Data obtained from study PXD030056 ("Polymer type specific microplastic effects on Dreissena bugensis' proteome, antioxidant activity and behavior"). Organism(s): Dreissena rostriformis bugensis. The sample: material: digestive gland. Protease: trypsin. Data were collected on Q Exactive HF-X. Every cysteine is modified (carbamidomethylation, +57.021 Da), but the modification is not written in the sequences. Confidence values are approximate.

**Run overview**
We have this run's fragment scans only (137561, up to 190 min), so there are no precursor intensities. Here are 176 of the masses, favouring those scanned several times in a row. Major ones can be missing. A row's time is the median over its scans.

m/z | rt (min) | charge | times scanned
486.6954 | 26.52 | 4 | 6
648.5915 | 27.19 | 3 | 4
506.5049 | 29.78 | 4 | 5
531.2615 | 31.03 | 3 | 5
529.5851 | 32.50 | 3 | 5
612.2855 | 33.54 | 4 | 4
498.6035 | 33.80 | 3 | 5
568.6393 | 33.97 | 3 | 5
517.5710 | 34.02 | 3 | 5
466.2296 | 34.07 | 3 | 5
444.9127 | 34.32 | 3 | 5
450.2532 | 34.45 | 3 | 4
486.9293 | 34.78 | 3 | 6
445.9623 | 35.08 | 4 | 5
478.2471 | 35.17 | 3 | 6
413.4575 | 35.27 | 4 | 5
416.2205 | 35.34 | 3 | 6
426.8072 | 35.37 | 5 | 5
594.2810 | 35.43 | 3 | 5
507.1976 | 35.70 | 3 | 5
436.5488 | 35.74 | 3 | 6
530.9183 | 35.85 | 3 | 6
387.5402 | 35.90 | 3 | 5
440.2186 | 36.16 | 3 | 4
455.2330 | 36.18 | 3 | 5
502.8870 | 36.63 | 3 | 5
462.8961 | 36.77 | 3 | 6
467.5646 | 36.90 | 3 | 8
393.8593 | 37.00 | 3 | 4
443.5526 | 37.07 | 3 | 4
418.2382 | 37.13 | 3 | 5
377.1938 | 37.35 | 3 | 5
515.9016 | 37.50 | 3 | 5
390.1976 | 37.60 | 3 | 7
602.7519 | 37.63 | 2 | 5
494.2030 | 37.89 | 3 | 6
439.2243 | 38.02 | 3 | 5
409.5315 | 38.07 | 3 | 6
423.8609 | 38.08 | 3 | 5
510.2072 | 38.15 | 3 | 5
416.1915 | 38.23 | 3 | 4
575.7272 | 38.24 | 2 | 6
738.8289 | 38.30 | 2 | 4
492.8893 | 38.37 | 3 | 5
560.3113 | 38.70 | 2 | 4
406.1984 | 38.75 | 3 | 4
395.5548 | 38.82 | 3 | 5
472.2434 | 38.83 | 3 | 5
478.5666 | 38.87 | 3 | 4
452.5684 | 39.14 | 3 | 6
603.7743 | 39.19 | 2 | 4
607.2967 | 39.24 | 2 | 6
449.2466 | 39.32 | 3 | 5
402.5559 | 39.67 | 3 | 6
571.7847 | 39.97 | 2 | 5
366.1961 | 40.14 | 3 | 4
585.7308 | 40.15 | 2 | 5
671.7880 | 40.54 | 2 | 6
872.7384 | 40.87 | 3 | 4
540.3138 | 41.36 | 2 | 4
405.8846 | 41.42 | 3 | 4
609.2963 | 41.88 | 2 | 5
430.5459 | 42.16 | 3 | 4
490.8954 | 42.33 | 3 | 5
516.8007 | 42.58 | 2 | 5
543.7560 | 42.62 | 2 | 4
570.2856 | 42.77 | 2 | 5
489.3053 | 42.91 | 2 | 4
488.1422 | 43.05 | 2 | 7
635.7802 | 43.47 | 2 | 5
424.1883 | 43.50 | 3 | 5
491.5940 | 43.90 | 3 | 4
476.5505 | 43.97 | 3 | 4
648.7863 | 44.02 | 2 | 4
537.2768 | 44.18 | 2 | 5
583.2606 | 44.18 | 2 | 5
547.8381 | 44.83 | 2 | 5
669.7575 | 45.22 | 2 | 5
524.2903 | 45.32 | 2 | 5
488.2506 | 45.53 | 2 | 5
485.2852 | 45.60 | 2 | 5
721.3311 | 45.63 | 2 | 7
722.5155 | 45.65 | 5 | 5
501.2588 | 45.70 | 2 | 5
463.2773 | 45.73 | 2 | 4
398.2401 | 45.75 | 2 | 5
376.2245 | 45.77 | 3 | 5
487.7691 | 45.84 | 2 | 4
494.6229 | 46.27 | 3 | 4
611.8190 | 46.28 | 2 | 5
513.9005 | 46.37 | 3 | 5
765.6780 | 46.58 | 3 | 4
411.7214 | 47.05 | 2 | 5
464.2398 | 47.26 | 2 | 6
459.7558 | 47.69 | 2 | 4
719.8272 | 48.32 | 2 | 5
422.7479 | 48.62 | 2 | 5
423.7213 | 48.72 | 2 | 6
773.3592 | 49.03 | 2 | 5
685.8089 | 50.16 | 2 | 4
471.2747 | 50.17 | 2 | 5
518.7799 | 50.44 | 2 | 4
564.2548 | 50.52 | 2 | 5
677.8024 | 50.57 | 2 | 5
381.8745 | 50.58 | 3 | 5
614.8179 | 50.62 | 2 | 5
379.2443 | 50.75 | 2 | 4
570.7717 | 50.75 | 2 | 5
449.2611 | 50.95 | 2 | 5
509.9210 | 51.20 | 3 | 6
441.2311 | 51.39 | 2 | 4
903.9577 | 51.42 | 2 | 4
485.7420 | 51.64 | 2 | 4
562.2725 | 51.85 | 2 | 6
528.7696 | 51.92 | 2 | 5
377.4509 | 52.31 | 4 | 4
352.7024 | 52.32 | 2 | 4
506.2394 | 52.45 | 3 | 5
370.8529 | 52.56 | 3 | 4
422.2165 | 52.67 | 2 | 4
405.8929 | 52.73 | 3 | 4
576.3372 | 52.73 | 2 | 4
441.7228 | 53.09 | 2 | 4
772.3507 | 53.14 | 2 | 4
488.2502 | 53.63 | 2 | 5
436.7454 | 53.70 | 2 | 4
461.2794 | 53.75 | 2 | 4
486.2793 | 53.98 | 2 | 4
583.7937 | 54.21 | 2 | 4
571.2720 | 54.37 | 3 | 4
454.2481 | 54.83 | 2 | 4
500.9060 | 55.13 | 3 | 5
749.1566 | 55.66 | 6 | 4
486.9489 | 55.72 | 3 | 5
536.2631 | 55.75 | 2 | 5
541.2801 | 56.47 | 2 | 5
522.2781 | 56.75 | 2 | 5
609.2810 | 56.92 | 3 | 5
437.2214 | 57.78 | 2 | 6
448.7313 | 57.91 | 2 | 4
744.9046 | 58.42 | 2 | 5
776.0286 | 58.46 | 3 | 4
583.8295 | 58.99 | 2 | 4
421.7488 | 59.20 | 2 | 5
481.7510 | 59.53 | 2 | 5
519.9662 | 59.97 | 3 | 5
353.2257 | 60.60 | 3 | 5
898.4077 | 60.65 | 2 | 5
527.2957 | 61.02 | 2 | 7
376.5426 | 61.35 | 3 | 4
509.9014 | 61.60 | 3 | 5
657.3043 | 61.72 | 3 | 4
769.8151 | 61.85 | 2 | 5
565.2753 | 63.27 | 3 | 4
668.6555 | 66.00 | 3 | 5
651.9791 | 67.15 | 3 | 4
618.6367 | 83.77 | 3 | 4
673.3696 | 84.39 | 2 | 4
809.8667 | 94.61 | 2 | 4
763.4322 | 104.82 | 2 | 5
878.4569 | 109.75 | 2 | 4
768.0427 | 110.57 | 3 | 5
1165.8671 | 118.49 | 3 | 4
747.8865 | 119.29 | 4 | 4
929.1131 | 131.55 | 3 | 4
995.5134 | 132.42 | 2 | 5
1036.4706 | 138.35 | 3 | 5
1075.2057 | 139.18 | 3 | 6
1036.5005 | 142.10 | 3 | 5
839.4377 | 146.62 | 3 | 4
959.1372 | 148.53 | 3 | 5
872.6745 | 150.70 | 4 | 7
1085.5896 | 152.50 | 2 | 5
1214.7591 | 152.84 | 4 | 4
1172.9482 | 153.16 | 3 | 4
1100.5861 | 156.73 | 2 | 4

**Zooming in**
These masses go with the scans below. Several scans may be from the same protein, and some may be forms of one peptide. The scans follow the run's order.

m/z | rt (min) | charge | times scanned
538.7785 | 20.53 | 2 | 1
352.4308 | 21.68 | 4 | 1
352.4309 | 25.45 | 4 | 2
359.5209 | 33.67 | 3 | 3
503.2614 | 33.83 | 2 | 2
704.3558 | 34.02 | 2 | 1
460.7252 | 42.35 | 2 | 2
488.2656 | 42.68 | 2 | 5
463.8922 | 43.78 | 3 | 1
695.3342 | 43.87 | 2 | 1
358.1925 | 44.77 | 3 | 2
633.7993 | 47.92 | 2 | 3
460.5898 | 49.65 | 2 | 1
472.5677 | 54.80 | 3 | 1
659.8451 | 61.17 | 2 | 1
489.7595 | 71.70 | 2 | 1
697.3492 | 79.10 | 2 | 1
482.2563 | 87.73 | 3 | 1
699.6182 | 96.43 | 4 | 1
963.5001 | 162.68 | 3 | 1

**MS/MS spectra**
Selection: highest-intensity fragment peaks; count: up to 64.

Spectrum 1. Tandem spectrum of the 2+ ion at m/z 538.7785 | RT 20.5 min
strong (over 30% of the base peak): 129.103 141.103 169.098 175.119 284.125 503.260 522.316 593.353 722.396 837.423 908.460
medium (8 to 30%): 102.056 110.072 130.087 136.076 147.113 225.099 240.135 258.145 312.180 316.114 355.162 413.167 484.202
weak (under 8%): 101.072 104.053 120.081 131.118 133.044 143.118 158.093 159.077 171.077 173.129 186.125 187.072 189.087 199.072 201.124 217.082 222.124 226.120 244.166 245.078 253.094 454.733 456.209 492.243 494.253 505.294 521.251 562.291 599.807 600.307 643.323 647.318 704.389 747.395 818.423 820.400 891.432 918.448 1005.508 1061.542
Fragment matches: 102.056 -> immonium E; 110.072 -> immonium H; 141.103 -> a2; 158.093 -> y1-NH3; 159.077 -> int(AD-CO); 169.098 -> b2; 175.119 -> y1; 187.072 -> int(AD); 217.082 -> int(DE-CO); 222.124 -> b3-H2O; 240.135 -> b3; 245.078 -> int(DE); 284.125 -> int(PAD); 312.180 -> y2; 316.114 -> int(ADE); 355.162 -> b4; 413.167 -> int(PADE); 454.733 -> y8²⁺; 456.209 -> a5; 484.202 -> b5; 494.253 -> y9-H2O²⁺; 503.260 -> y9²⁺; 505.294 -> y4-NH3; 522.316 -> y4; 593.353 -> y5; 704.389 -> y6-H2O; 722.396 -> y6; 820.400 -> y7-NH3; 837.423 -> y7; 891.432 -> y8-NH3; 908.460 -> y8; 1005.508 -> y9
Candidates:
#1 APADEAPIHR	near certain, 99%
Source protein: Small ribosomal subunit protein uS10 (DPMN_063957, A0A9D4CCB7, Dreissena polymorpha)

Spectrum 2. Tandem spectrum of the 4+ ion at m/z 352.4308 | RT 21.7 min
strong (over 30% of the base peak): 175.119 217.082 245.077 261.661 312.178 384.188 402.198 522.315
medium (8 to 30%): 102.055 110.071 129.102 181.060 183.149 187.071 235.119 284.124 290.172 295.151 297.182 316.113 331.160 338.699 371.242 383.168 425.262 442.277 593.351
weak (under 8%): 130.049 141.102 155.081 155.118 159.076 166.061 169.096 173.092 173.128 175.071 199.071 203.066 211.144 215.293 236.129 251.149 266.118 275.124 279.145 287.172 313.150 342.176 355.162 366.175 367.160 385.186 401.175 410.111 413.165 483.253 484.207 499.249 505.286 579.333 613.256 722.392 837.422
Relative to scan 1, this peptide measures about 330.15 Da heavier. Recurring here: scan 1's y1, y2, y4, y5, y6 and y7. Shifted by that mass: that scan's b2 to 499.249 (b5 here).
Fragment matches: 102.055 -> immonium E; 110.071 -> immonium H; 141.102 -> int(AP-CO); 159.076 -> int(AD-CO); 169.096 -> int(AP); 175.071 -> a2; 175.119 -> y1; 183.149 -> int(PI-CO); 187.071 -> int(AD); 203.066 -> b2; 211.144 -> int(PI); 217.082 -> int(DE-CO); 245.077 -> int(DE); 251.149 -> int(IH); 261.661 -> y4²⁺; 284.124 -> int(PAD); 287.172 -> int(SKA); 295.151 -> y2-NH3; 297.182 -> y5²⁺; 312.178 -> y2; 313.150 -> b3-H2O; 316.113 -> int(ADE); 331.160 -> b3; 355.162 -> int(APAD); 384.188 -> b4-H2O; 402.198 -> b4; 413.165 -> int(PADE); 425.262 -> y3; 484.207 -> int(PADEA); 499.249 -> b5; 505.286 -> y4-NH3; 522.315 -> y4; 593.351 -> y5; 722.392 -> y6; 837.422 -> y7
Candidates:
#1 DSKAPADEAPIHR	near certain, 99%
Source protein: Small ribosomal subunit protein uS10 (DPMN_063957, A0A9D4CCB7, Dreissena polymorpha)

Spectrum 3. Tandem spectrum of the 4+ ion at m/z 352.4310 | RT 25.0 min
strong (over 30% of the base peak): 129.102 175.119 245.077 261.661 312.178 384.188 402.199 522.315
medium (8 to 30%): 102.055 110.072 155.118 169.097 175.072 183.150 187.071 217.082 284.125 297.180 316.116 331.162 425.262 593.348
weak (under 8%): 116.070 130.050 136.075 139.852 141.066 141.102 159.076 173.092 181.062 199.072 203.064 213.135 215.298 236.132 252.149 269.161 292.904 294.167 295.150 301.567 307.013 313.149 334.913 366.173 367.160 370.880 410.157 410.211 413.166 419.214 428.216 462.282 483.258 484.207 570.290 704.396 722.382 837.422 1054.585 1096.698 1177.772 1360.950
The same precursor as scan 2, but 3 min later. The peaks in common include that scan's y1, y2, y3, y4, y4²⁺, y5, y5²⁺ and y7.
Fragment matches: 102.055 -> immonium E; 110.072 -> immonium H; 141.102 -> int(AP-CO); 159.076 -> int(AD-CO); 169.097 -> int(AP); 175.072 -> a2; 175.119 -> y1; 187.071 -> int(AD); 203.064 -> b2; 213.135 -> y3²⁺; 217.082 -> int(DE-CO); 245.077 -> int(DE); 261.661 -> y4²⁺; 284.125 -> int(PAD); 294.167 -> y2-H2O; 295.150 -> y2-NH3; 297.180 -> y5²⁺; 312.178 -> y2; 313.149 -> b3-H2O; 316.116 -> int(ADE); 331.162 -> b3; 384.188 -> b4-H2O; 402.199 -> b4; 410.211 -> y7-H2O²⁺; 413.166 -> int(PADE); 419.214 -> y7²⁺; 425.262 -> y3; 484.207 -> int(PADEA); 522.315 -> y4; 570.290 -> b6; 593.348 -> y5; 837.422 -> y7
Candidates:
#1 DSKAPADEAPIHR	near certain, 99%
Source protein: Small ribosomal subunit protein uS10 (DPMN_063957, A0A9D4CCB7, Dreissena polymorpha)

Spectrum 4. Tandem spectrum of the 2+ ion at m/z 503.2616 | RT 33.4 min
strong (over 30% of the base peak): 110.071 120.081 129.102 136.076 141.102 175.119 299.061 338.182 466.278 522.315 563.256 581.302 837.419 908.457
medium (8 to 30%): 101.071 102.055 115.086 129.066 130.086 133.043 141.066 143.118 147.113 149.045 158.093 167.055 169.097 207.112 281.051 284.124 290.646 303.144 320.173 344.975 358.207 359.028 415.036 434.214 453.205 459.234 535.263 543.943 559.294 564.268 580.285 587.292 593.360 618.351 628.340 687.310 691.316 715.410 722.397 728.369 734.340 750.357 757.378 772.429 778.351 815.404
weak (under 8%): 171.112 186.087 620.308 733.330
Against scan 1, this peptide measures about 71.03 Da lighter. Shared peaks include that scan's y1, y4, y5, y6, y7 and y8. Shifted by that mass: that scan's b3 to 169.097 (b2 here), b4 to 284.124 (b3 here).
Fragment matches: 102.055 -> immonium E; 110.071 -> immonium H; 141.102 -> a2; 158.093 -> y1-NH3; 169.097 -> b2; 175.119 -> y1; 284.124 -> b3; 522.315 -> y4; 563.256 -> b6-H2O; 593.360 -> y5; 722.397 -> y6; 837.419 -> y7; 908.457 -> y8
Candidates:
#1 PADEAPIHR	near certain, 99%
Source protein: Small ribosomal subunit protein uS10 (DPMN_063957, A0A9D4CCB7, Dreissena polymorpha)

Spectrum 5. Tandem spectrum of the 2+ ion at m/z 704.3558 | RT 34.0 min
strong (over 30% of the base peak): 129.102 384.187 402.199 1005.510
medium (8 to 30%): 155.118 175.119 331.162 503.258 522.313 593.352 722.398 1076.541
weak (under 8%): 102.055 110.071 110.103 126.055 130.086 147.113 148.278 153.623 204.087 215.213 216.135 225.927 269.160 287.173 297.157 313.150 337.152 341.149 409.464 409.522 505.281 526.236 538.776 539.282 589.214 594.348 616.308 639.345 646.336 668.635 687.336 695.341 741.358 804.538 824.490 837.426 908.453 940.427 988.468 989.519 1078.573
Fragment matches: 102.055 -> immonium E; 110.071 -> immonium H; 175.119 -> y1; 216.135 -> int(SK); 269.160 -> int(SKA-H2O); 287.173 -> int(SKA); 313.150 -> b3-H2O; 331.162 -> b3; 384.187 -> b4-H2O; 402.199 -> b4; 503.258 -> y9²⁺; 505.281 -> y4-NH3; 522.313 -> y4; 538.776 -> y10²⁺; 539.282 -> y10²⁺+i; 593.352 -> y5; 646.336 -> y12²⁺; 695.341 -> p-NH3²⁺; 722.398 -> y6; 837.426 -> y7; 908.453 -> y8; 1005.510 -> y9; 1076.541 -> y10
Candidates:
#1 DSKAPADEAPIHR with an M+1 precursor	near certain, 99%
Source protein: Small ribosomal subunit protein uS10 (DPMN_063957, A0A9D4CCB7, Dreissena polymorpha)

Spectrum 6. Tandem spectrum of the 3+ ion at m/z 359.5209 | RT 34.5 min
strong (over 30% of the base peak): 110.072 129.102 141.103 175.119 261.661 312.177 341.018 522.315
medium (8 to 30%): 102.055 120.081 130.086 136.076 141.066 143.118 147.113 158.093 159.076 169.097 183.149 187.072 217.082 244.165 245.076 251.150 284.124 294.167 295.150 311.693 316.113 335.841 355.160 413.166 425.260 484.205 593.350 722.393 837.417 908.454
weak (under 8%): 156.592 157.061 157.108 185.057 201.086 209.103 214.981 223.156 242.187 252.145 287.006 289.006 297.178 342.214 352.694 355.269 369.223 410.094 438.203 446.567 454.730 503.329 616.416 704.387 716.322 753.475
Same neutral mass as scan 1, in a different charge state, but 14 min later. Shared peaks include that scan's y1, y2, y4, y5, y6, y7, y8 and y8²⁺.
Fragment matches: 102.055 -> immonium E; 110.072 -> immonium H; 141.103 -> a2; 156.592 -> y2²⁺; 157.108 -> y1-H2O; 158.093 -> y1-NH3; 159.076 -> int(AD-CO); 169.097 -> b2; 175.119 -> y1; 187.072 -> int(AD); 201.086 -> int(EA); 217.082 -> int(DE-CO); 223.156 -> int(IH-CO); 245.076 -> int(DE); 251.150 -> int(IH); 261.661 -> y4²⁺; 284.124 -> int(PAD); 294.167 -> y2-H2O; 295.150 -> y2-NH3; 297.178 -> y5²⁺; 312.177 -> y2; 316.113 -> int(ADE); 335.841 -> y9³⁺; 352.694 -> y6-H2O²⁺; 355.160 -> b4; 413.166 -> int(PADE); 425.260 -> y3; 454.730 -> y8²⁺; 484.205 -> b5; 522.315 -> y4; 593.350 -> y5; 704.387 -> y6-H2O; 722.393 -> y6; 837.417 -> y7; 908.454 -> y8
Candidates:
#1 APADEAPIHR	near certain, 99%
Source protein: Small ribosomal subunit protein uS10 (DPMN_063957, A0A9D4CCB7, Dreissena polymorpha)

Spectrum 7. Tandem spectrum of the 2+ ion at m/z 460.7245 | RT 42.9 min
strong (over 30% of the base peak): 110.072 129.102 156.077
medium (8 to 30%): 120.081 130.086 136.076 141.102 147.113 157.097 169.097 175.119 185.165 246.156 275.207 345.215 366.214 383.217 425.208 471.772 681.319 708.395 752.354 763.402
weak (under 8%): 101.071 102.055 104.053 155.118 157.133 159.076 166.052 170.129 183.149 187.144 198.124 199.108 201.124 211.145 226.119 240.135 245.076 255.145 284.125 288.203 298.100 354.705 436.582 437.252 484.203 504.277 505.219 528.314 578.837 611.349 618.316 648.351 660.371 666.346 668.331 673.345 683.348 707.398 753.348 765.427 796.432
Relative to scan 6, this peptide measures about 156.11 Da lighter. The peaks in common include that scan's b2 and b5. Moved by the same mass: scan 6's y2 to 156.077 (y1 here), y4 to 366.214 (y3 here), y5 to 437.252 (y4 here), y7 to 681.319 (y6 here), y8 to 752.354 (y7 here).
Fragment matches: 102.055 -> immonium E; 110.072 -> immonium H; 141.102 -> a2; 156.077 -> y1; 169.097 -> b2; 240.135 -> b3; 284.125 -> int(PAD); 366.214 -> y3; 425.208 -> y8²⁺; 437.252 -> y4; 484.203 -> b5; 681.319 -> y6; 752.354 -> y7
Candidates:
#1 APADEAPIH	near certain, 99%
Source protein: Small ribosomal subunit protein uS10 (DPMN_063957, A0A9D4CCB7, Dreissena polymorpha)

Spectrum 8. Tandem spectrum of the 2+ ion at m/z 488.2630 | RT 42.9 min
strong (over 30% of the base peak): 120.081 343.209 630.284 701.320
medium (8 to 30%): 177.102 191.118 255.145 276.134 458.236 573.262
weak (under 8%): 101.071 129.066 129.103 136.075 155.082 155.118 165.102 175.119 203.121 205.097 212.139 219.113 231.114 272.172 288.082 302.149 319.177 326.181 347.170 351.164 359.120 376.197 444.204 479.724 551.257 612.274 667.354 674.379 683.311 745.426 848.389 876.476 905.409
Fragment matches: none made
Candidates: no peptide assigned

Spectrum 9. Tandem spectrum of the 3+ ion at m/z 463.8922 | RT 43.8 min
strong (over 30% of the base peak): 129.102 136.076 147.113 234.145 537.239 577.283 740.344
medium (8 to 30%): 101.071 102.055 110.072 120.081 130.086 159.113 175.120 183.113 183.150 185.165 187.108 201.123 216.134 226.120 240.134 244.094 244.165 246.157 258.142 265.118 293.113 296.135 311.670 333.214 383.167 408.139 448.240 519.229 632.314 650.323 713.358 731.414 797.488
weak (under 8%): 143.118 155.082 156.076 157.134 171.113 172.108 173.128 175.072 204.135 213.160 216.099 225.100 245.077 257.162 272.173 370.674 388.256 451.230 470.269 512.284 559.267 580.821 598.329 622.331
Fragment matches: 102.055 -> immonium E; 110.072 -> immonium H; 129.102 -> y1-H2O; 130.086 -> y1-NH3; 136.076 -> immonium Y; 143.118 -> int(GI-CO); 147.113 -> y1; 155.082 -> int(PG); 159.113 -> int(VS-CO); 171.113 -> int(GI); 187.108 -> int(VS); 216.134 -> y2-H2O; 225.100 -> int(HS); 234.145 -> y2; 245.077 -> int(ED); 265.118 -> int(YE-CO); 293.113 -> int(YE); 296.135 -> b3; 333.214 -> y3; 370.674 -> y6²⁺; 383.167 -> b4; 408.139 -> int(YED); 448.240 -> y4; 519.229 -> b6-H2O; 537.239 -> b6; 559.267 -> y5-H2O; 577.283 -> y5; 622.331 -> a7; 632.314 -> b7-H2O; 650.323 -> b7; 740.344 -> y6
Candidates:
#1 TGHSPGIYEDVSK	near certain, 99%
Source protein: Peptidase S1 domain-containing protein (DPMN_090289, A0A9D4KYD1, Dreissena polymorpha)

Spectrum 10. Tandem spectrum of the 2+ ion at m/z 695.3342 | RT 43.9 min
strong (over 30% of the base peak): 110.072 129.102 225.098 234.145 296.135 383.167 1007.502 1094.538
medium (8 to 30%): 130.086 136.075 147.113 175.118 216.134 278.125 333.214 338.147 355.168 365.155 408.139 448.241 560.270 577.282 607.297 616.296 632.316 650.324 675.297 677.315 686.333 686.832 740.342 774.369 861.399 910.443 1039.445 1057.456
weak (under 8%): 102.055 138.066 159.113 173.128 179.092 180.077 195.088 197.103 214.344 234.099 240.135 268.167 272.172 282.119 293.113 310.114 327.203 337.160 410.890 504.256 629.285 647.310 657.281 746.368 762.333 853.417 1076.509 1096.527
The same neutral mass as scan 9, in a different charge state and at about the same time. Recurring here: scan 9's b4, b7, y1, y2, y3, y4, y5 and y6.
Fragment matches: 102.055 -> immonium E; 110.072 -> immonium H; 129.102 -> y1-H2O; 130.086 -> y1-NH3; 136.075 -> immonium Y; 147.113 -> y1; 195.088 -> int(GH); 197.103 -> int(HS-CO); 216.134 -> y2-H2O; 225.098 -> int(HS); 234.145 -> y2; 268.167 -> int(PGI); 278.125 -> b3-H2O; 282.119 -> int(GHS); 293.113 -> int(YE); 296.135 -> b3; 333.214 -> y3; 365.155 -> b4-H2O; 383.167 -> b4; 408.139 -> int(YED); 448.241 -> y4; 504.256 -> y9²⁺; 560.270 -> int(PGIYE); 577.282 -> y5; 607.297 -> y11-H2O²⁺; 616.296 -> y11²⁺; 632.316 -> b7-H2O; 650.324 -> b7; 675.297 -> int(PGIYED); 686.333 -> p-H2O²⁺; 686.832 -> p-H2O²⁺+i; 740.342 -> y6; 910.443 -> y8; 1007.502 -> y9; 1039.445 -> b10-H2O; 1057.456 -> b10; 1094.538 -> y10
Candidates:
#1 TGHSPGIYEDVSK	near certain, 99%
Source protein: Peptidase S1 domain-containing protein (DPMN_090289, A0A9D4KYD1, Dreissena polymorpha)

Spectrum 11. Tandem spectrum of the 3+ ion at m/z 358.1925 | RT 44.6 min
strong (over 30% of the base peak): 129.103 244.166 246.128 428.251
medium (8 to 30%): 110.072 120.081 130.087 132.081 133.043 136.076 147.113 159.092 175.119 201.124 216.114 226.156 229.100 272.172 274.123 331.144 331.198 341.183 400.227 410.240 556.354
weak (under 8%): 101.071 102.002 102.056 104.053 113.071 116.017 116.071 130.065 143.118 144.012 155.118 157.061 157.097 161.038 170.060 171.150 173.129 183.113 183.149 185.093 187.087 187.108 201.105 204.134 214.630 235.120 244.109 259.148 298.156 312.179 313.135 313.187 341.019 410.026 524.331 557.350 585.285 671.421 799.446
Fragment matches: 129.103 -> y1-H2O; 130.087 -> y1-NH3; 133.043 -> a1; 147.113 -> y1; 157.097 -> y3-H2O²⁺; 159.092 -> immonium W; 185.093 -> int(PS); 214.630 -> y4²⁺; 216.114 -> int(GW-CO); 226.156 -> y2-H2O; 244.109 -> int(GW); 244.166 -> y2; 246.128 -> a2; 274.123 -> b2; 313.135 -> b3-H2O; 313.187 -> y3-H2O; 331.144 -> b3; 331.198 -> y3; 400.227 -> y7²⁺; 410.240 -> y4-H2O; 428.251 -> y4; 799.446 -> y7
Candidates:
#1 CLGWKPSPK	near certain, 99%
Source protein: long-chain-fatty-acid--CoA ligase (DPMN_041282, A0A9D4CYI0, Dreissena polymorpha)

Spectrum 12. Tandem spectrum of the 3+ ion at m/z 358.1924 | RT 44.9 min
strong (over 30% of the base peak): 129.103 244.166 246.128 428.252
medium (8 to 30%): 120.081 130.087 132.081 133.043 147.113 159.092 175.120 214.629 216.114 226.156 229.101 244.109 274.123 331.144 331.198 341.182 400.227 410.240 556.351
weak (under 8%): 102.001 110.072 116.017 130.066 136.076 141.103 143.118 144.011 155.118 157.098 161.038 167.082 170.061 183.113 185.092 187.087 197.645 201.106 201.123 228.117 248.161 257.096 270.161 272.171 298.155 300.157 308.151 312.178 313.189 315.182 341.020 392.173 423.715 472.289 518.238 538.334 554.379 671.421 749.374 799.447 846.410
The same precursor as scan 11 and at about the same time. Shared peaks include scan 11's b3, y1, y2, y3, y4, y4²⁺, y7 and y7²⁺.
Fragment matches: 129.103 -> y1-H2O; 130.087 -> y1-NH3; 133.043 -> a1; 147.113 -> y1; 157.098 -> y3-H2O²⁺; 159.092 -> immonium W; 167.082 -> int(PS-H2O); 185.092 -> int(PS); 214.629 -> y4²⁺; 216.114 -> int(GW-CO); 226.156 -> y2-H2O; 244.109 -> int(GW); 244.166 -> y2; 246.128 -> a2; 270.161 -> y5-NH3²⁺; 274.123 -> b2; 313.189 -> y3-H2O; 315.182 -> int(WK); 331.144 -> b3; 331.198 -> y3; 400.227 -> y7²⁺; 410.240 -> y4-H2O; 428.252 -> y4; 538.334 -> y5-H2O; 556.351 -> y5; 799.447 -> y7
Candidates:
#1 CLGWKPSPK	near certain, 99%
Source protein: long-chain-fatty-acid--CoA ligase (DPMN_041282, A0A9D4CYI0, Dreissena polymorpha)

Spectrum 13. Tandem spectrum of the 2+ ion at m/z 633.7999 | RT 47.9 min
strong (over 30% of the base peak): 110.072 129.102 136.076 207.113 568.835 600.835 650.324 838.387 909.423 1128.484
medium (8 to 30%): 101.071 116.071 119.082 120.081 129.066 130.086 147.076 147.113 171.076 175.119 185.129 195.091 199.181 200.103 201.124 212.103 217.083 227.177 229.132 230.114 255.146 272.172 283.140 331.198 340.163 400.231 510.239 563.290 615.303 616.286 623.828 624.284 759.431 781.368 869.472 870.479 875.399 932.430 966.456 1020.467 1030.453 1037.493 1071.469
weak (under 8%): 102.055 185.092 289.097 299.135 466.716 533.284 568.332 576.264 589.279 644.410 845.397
Fragment matches: 101.071 -> a2; 129.066 -> b2; 136.076 -> immonium Y; 175.119 -> y1; 212.103 -> b3-H2O; 230.114 -> b3; 255.146 -> y2-NH3; 272.172 -> y2; 340.163 -> b4-H2O; 400.231 -> y4; 510.239 -> y10-H2O²⁺; 563.290 -> y5; 650.324 -> y6; 781.368 -> y7; 838.387 -> y8; 909.423 -> y9; 1020.467 -> y10-NH3; 1037.493 -> y10
Candidates:
#1 GATQAGMSYGAPR	near certain, 99%
Source protein: Uncharacterized protein (DPMN_074711, A0A9D3YFS6, Dreissena polymorpha)

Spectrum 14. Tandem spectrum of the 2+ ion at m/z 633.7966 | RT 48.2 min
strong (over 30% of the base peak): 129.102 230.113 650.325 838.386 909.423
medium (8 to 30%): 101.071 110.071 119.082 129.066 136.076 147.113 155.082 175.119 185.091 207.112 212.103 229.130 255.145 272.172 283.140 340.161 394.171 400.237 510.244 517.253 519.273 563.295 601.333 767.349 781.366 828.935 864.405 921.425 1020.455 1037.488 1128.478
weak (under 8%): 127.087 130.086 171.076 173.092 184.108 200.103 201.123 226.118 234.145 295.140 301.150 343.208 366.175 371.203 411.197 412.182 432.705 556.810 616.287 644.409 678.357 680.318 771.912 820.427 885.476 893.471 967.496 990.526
Same precursor as scan 13 and at about the same time. Shared peaks include scan 13's y1, y2, y5, y6, y7, y8, y9 and y10.
Fragment matches: 101.071 -> a2; 129.066 -> b2; 136.076 -> immonium Y; 155.082 -> int(AT-H2O); 173.092 -> int(AT); 175.119 -> y1; 200.103 -> int(QA); 212.103 -> b3-H2O; 226.118 -> int(GAP); 230.113 -> b3; 255.145 -> y2-NH3; 272.172 -> y2; 283.140 -> int(ATQ-H2O); 301.150 -> int(ATQ); 340.161 -> b4-H2O; 343.208 -> y3; 411.197 -> b5-H2O; 412.182 -> b5-NH3; 510.244 -> y10-H2O²⁺; 563.295 -> y5; 650.325 -> y6; 781.366 -> y7; 838.386 -> y8; 909.423 -> y9; 1020.455 -> y10-NH3; 1037.488 -> y10
Candidates:
#1 GATQAGMSYGAPR	near certain, 99%
Source protein: Uncharacterized protein (DPMN_074711, A0A9D3YFS6, Dreissena polymorpha)

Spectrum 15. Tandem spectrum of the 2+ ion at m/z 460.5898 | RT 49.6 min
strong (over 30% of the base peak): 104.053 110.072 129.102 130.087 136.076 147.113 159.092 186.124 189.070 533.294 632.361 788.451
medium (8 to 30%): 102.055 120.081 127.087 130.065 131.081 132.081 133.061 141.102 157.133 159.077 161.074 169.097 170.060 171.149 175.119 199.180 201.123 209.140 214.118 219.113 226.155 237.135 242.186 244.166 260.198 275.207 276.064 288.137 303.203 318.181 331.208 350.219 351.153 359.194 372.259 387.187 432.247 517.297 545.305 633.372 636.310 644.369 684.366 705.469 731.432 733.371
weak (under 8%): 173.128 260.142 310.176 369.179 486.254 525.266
Fragment matches: none made
Candidates: none found

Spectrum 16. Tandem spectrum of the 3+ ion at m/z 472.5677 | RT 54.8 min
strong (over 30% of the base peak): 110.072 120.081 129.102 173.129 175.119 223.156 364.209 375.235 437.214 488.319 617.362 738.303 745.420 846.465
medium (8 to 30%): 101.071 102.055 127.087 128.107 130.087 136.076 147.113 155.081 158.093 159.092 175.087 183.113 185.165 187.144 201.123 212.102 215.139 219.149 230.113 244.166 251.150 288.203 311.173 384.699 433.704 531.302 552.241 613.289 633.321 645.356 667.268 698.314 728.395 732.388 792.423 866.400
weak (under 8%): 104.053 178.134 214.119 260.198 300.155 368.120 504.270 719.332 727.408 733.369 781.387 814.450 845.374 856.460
Fragment matches: 110.072 -> immonium H; 120.081 -> immonium F; 158.093 -> y1-NH3; 175.119 -> y1; 223.156 -> a2; 251.150 -> b2; 300.155 -> int(IAD); 433.704 -> y7²⁺; 437.214 -> b4; 552.241 -> y4; 667.268 -> y5; 738.303 -> y6; 866.400 -> y7
Candidates:
#1 HIADIKADDFDR	near certain, 99%
Source protein: Uncharacterized protein (DPMN_074711, A0A9D3YFS6, Dreissena polymorpha)

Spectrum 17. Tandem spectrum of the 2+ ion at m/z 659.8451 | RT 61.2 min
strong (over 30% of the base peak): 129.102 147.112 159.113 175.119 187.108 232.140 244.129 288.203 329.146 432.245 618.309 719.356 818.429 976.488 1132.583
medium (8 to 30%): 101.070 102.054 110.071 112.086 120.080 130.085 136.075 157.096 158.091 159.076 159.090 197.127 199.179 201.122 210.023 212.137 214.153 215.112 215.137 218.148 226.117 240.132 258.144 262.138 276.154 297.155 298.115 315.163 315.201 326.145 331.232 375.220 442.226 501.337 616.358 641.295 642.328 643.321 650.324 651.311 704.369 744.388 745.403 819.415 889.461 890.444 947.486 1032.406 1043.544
Fragment matches: 102.054 -> immonium E; 129.102 -> y1-H2O; 130.085 -> y1-NH3; 147.112 -> y1; 157.096 -> int(VG); 159.076 -> int(SA); 159.113 -> a2; 187.108 -> b2; 201.122 -> int(VT); 226.117 -> b3-H2O; 244.129 -> b3; 258.144 -> y2-H2O; 276.154 -> y2; 315.163 -> int(GVSA); 375.220 -> y3; 432.245 -> y4; 618.309 -> y6; 719.356 -> y7; 818.429 -> y8; 889.461 -> y9; 976.488 -> y10; 1043.544 -> b12; 1132.583 -> y12
Candidates:
#1 SVGVSAVTGEGVEK	near certain, 99%
Source protein: GPN-loop GTPase (DPMN_100146, A0A9D4R739, Dreissena polymorpha)

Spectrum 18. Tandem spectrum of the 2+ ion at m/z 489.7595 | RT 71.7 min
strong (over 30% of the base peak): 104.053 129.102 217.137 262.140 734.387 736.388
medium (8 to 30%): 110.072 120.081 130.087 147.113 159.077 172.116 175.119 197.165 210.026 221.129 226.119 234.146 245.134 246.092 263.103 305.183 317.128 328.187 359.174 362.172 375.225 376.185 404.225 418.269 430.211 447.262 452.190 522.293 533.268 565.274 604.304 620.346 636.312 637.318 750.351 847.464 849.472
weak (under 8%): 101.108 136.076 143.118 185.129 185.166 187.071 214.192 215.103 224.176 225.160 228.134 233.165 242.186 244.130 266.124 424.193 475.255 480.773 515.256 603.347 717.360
Fragment matches: 101.108 -> immonium K; 104.053 -> immonium M; 129.102 -> y1-H2O; 130.087 -> y1-NH3; 147.113 -> y1; 217.137 -> a2; 234.146 -> y2; 245.134 -> b2; 305.183 -> y3; 317.128 -> int(NMA); 359.174 -> b3; 418.269 -> y4; 430.211 -> int(LNMA); 620.346 -> y6; 717.360 -> y7-NH3; 734.387 -> y7; 847.464 -> y8
Candidates:
#1 MLNMALASK	very likely, 95%
Source protein: long-chain-fatty-acid--CoA ligase (DPMN_041282, A0A9D4CYI0, Dreissena polymorpha)
Further peaks fit a co-eluting peptide: KIVDFLDK [z=2] - 242.186 -> b2; 262.140 -> y2; 375.225 -> y3; 522.293 -> y4; 603.347 -> b5; 637.318 -> y5; 736.388 -> y6; 849.472 -> y7

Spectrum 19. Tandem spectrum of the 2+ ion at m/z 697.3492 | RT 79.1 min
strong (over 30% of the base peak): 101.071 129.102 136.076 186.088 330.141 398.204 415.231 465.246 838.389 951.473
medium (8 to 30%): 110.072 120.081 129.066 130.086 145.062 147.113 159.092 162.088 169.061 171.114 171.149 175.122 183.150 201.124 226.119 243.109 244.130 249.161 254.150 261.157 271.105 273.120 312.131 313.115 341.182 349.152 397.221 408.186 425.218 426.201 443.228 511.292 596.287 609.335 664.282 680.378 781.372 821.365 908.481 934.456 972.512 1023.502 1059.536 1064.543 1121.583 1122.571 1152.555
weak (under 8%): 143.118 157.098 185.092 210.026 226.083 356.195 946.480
Fragment matches: 101.071 -> immonium Q; 120.081 -> immonium F; 129.102 -> y1-H2O; 130.086 -> y1-NH3; 143.118 -> int(GI-CO); 145.062 -> b2; 147.113 -> y1; 171.114 -> int(GI); 186.088 -> int(GQ); 243.109 -> int(GQG); 244.130 -> y2-NH3; 261.157 -> y2; 273.120 -> b3; 312.131 -> b4-H2O; 313.115 -> b4-NH3; 330.141 -> b4; 356.195 -> int(GQGI); 415.231 -> a5; 425.218 -> b5-H2O; 426.201 -> b5-NH3; 443.228 -> b5; 465.246 -> y4; 596.287 -> y5; 781.372 -> y7; 821.365 -> y8-NH3; 838.389 -> y8; 934.456 -> y9-NH3; 951.473 -> y9; 1121.583 -> y11
Candidates:
#1 SGQGIIGGQMGFNK	near certain, 99%
Source protein: Uncharacterized protein (DPMN_074711, A0A9D3YFS6, Dreissena polymorpha)

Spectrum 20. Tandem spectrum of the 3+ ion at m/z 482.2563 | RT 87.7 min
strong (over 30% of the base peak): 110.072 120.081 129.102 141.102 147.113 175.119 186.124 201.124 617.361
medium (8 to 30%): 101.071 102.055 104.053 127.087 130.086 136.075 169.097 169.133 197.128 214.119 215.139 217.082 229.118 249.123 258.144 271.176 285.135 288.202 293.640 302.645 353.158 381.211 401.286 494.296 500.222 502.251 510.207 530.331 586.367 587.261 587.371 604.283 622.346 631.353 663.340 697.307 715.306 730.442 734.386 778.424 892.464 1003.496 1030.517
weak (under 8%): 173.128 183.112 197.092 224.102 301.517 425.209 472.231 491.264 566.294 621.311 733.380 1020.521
Fragment matches: 101.071 -> immonium Q; 102.055 -> immonium E; 110.072 -> immonium H; 120.081 -> immonium F; 175.119 -> y1; 271.176 -> y2-NH3; 288.202 -> y2; 353.158 -> b4; 401.286 -> y3; 472.231 -> a5; 500.222 -> b5; 530.331 -> y4; 587.261 -> b6; 617.361 -> y5; 697.307 -> b7-H2O; 715.306 -> b7; 730.442 -> y6
Candidates:
#1 SGAHFSQISELLR	near certain, 99%
Source protein: Uncharacterized protein (DPMN_113042, A0A9D4QRH3, Dreissena polymorpha)
Further peaks fit a co-eluting peptide: NVNVQNFHLSFK [z=3] - 147.113 -> y1; 214.119 -> b2; 381.211 -> y3; 494.296 -> y4; 631.353 -> y5; 778.424 -> y6; 892.464 -> y7; 1020.521 -> y8

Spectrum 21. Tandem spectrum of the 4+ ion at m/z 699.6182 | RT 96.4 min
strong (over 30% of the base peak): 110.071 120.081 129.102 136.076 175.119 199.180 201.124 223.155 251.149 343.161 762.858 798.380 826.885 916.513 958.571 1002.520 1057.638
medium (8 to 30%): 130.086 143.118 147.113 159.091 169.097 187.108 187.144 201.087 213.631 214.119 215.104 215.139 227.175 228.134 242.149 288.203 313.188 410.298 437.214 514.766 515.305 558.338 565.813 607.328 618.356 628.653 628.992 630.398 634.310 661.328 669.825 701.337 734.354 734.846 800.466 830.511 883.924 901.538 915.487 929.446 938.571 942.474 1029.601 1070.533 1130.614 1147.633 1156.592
Fragment matches: 110.071 -> immonium H; 129.102 -> y1-H2O; 130.086 -> y1-NH3; 147.113 -> y1; 223.155 -> a2; 242.149 -> int(AGI); 251.149 -> b2; 313.188 -> int(LQA); 437.214 -> b4; 515.305 -> y10²⁺; 618.356 -> y6; 669.825 -> b12²⁺; 734.354 -> b13²⁺; 762.858 -> b14²⁺; 798.380 -> b15²⁺; 826.885 -> b16²⁺; 916.513 -> y9; 1029.601 -> y10
Candidates:
#1 HIADIRADDMTVEGAGIIGLQAGTNKK with an M+1 precursor	very likely, 90%
Source protein: Uncharacterized protein (DPMN_074711, A0A9D3YFS6, Dreissena polymorpha)

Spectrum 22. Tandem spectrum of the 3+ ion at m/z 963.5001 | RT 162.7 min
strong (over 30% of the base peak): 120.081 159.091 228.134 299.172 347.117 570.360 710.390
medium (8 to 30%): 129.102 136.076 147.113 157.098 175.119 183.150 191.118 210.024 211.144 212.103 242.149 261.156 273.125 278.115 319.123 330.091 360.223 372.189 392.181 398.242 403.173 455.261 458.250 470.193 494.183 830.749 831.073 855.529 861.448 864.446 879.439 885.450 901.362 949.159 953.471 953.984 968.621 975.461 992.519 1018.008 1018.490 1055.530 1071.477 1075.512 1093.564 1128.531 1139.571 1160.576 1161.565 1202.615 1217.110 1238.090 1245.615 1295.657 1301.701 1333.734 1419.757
Fragment matches: none made
Candidates: none found

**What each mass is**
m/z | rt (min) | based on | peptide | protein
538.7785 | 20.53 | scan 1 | APADEAPIHR | Small ribosomal subunit protein uS10 (A0A9D4CCB7)
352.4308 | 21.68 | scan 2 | DSKAPADEAPIHR | Small ribosomal subunit protein uS10 (A0A9D4CCB7)
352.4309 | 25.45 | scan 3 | DSKAPADEAPIHR | Small ribosomal subunit protein uS10 (A0A9D4CCB7)
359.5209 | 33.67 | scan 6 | APADEAPIHR | Small ribosomal subunit protein uS10 (A0A9D4CCB7)
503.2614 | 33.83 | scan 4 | PADEAPIHR | Small ribosomal subunit protein uS10 (A0A9D4CCB7)
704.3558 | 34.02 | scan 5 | DSKAPADEAPIHR with an M+1 precursor | Small ribosomal subunit protein uS10 (A0A9D4CCB7)
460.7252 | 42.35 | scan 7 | APADEAPIH | Small ribosomal subunit protein uS10 (A0A9D4CCB7)
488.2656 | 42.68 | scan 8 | unassigned | -
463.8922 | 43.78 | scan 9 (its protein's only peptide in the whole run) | TGHSPGIYEDVSK | Peptidase S1 domain-containing protein (A0A9D4KYD1) (rests on one peptide)
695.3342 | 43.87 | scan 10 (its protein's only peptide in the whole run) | TGHSPGIYEDVSK | Peptidase S1 domain-containing protein (A0A9D4KYD1) (rests on one peptide)
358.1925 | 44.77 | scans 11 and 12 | CLGWKPSPK | long-chain-fatty-acid--CoA ligase (A0A9D4CYI0)
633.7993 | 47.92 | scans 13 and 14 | GATQAGMSYGAPR | Uncharacterized protein (A0A9D3YFS6)
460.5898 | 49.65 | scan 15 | unassigned | -
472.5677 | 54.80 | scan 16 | HIADIKADDFDR | Uncharacterized protein (A0A9D3YFS6)
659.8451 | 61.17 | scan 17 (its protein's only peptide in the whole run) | SVGVSAVTGEGVEK | GPN-loop GTPase (A0A9D4R739) (rests on one peptide)
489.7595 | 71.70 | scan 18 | MLNMALASK | long-chain-fatty-acid--CoA ligase (A0A9D4CYI0)
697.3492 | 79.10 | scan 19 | SGQGIIGGQMGFNK | Uncharacterized protein (A0A9D3YFS6)
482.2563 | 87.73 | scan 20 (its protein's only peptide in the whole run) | SGAHFSQISELLR | Uncharacterized protein (A0A9D4QRH3) (rests on one peptide)
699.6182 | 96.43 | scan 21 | HIADIRADDMTVEGAGIIGLQAGTNKK with an M+1 precursor | Uncharacterized protein (A0A9D3YFS6)
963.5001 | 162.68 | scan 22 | unassigned | -

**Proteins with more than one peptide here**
- Scans 1, 2, 3, 4, 5, 6 and 7: 4 peptides of Small ribosomal subunit protein uS10 (DPMN_063957, A0A9D4CCB7, Dreissena polymorpha). These scans cover residues 6-18 of its 118 residues.
- Scans 11, 12 and 18: 2 peptides of long-chain-fatty-acid--CoA ligase (DPMN_041282, A0A9D4CYI0, Dreissena polymorpha). These scans cover residues 99-107 and 381-389 of its 394 residues.
- Scans 13, 14, 16, 19 and 21: 4 peptides of Uncharacterized protein (DPMN_074711, A0A9D3YFS6, Dreissena polymorpha). These scans cover residues 8-33, 47-73 and 151-163 of its 258 residues.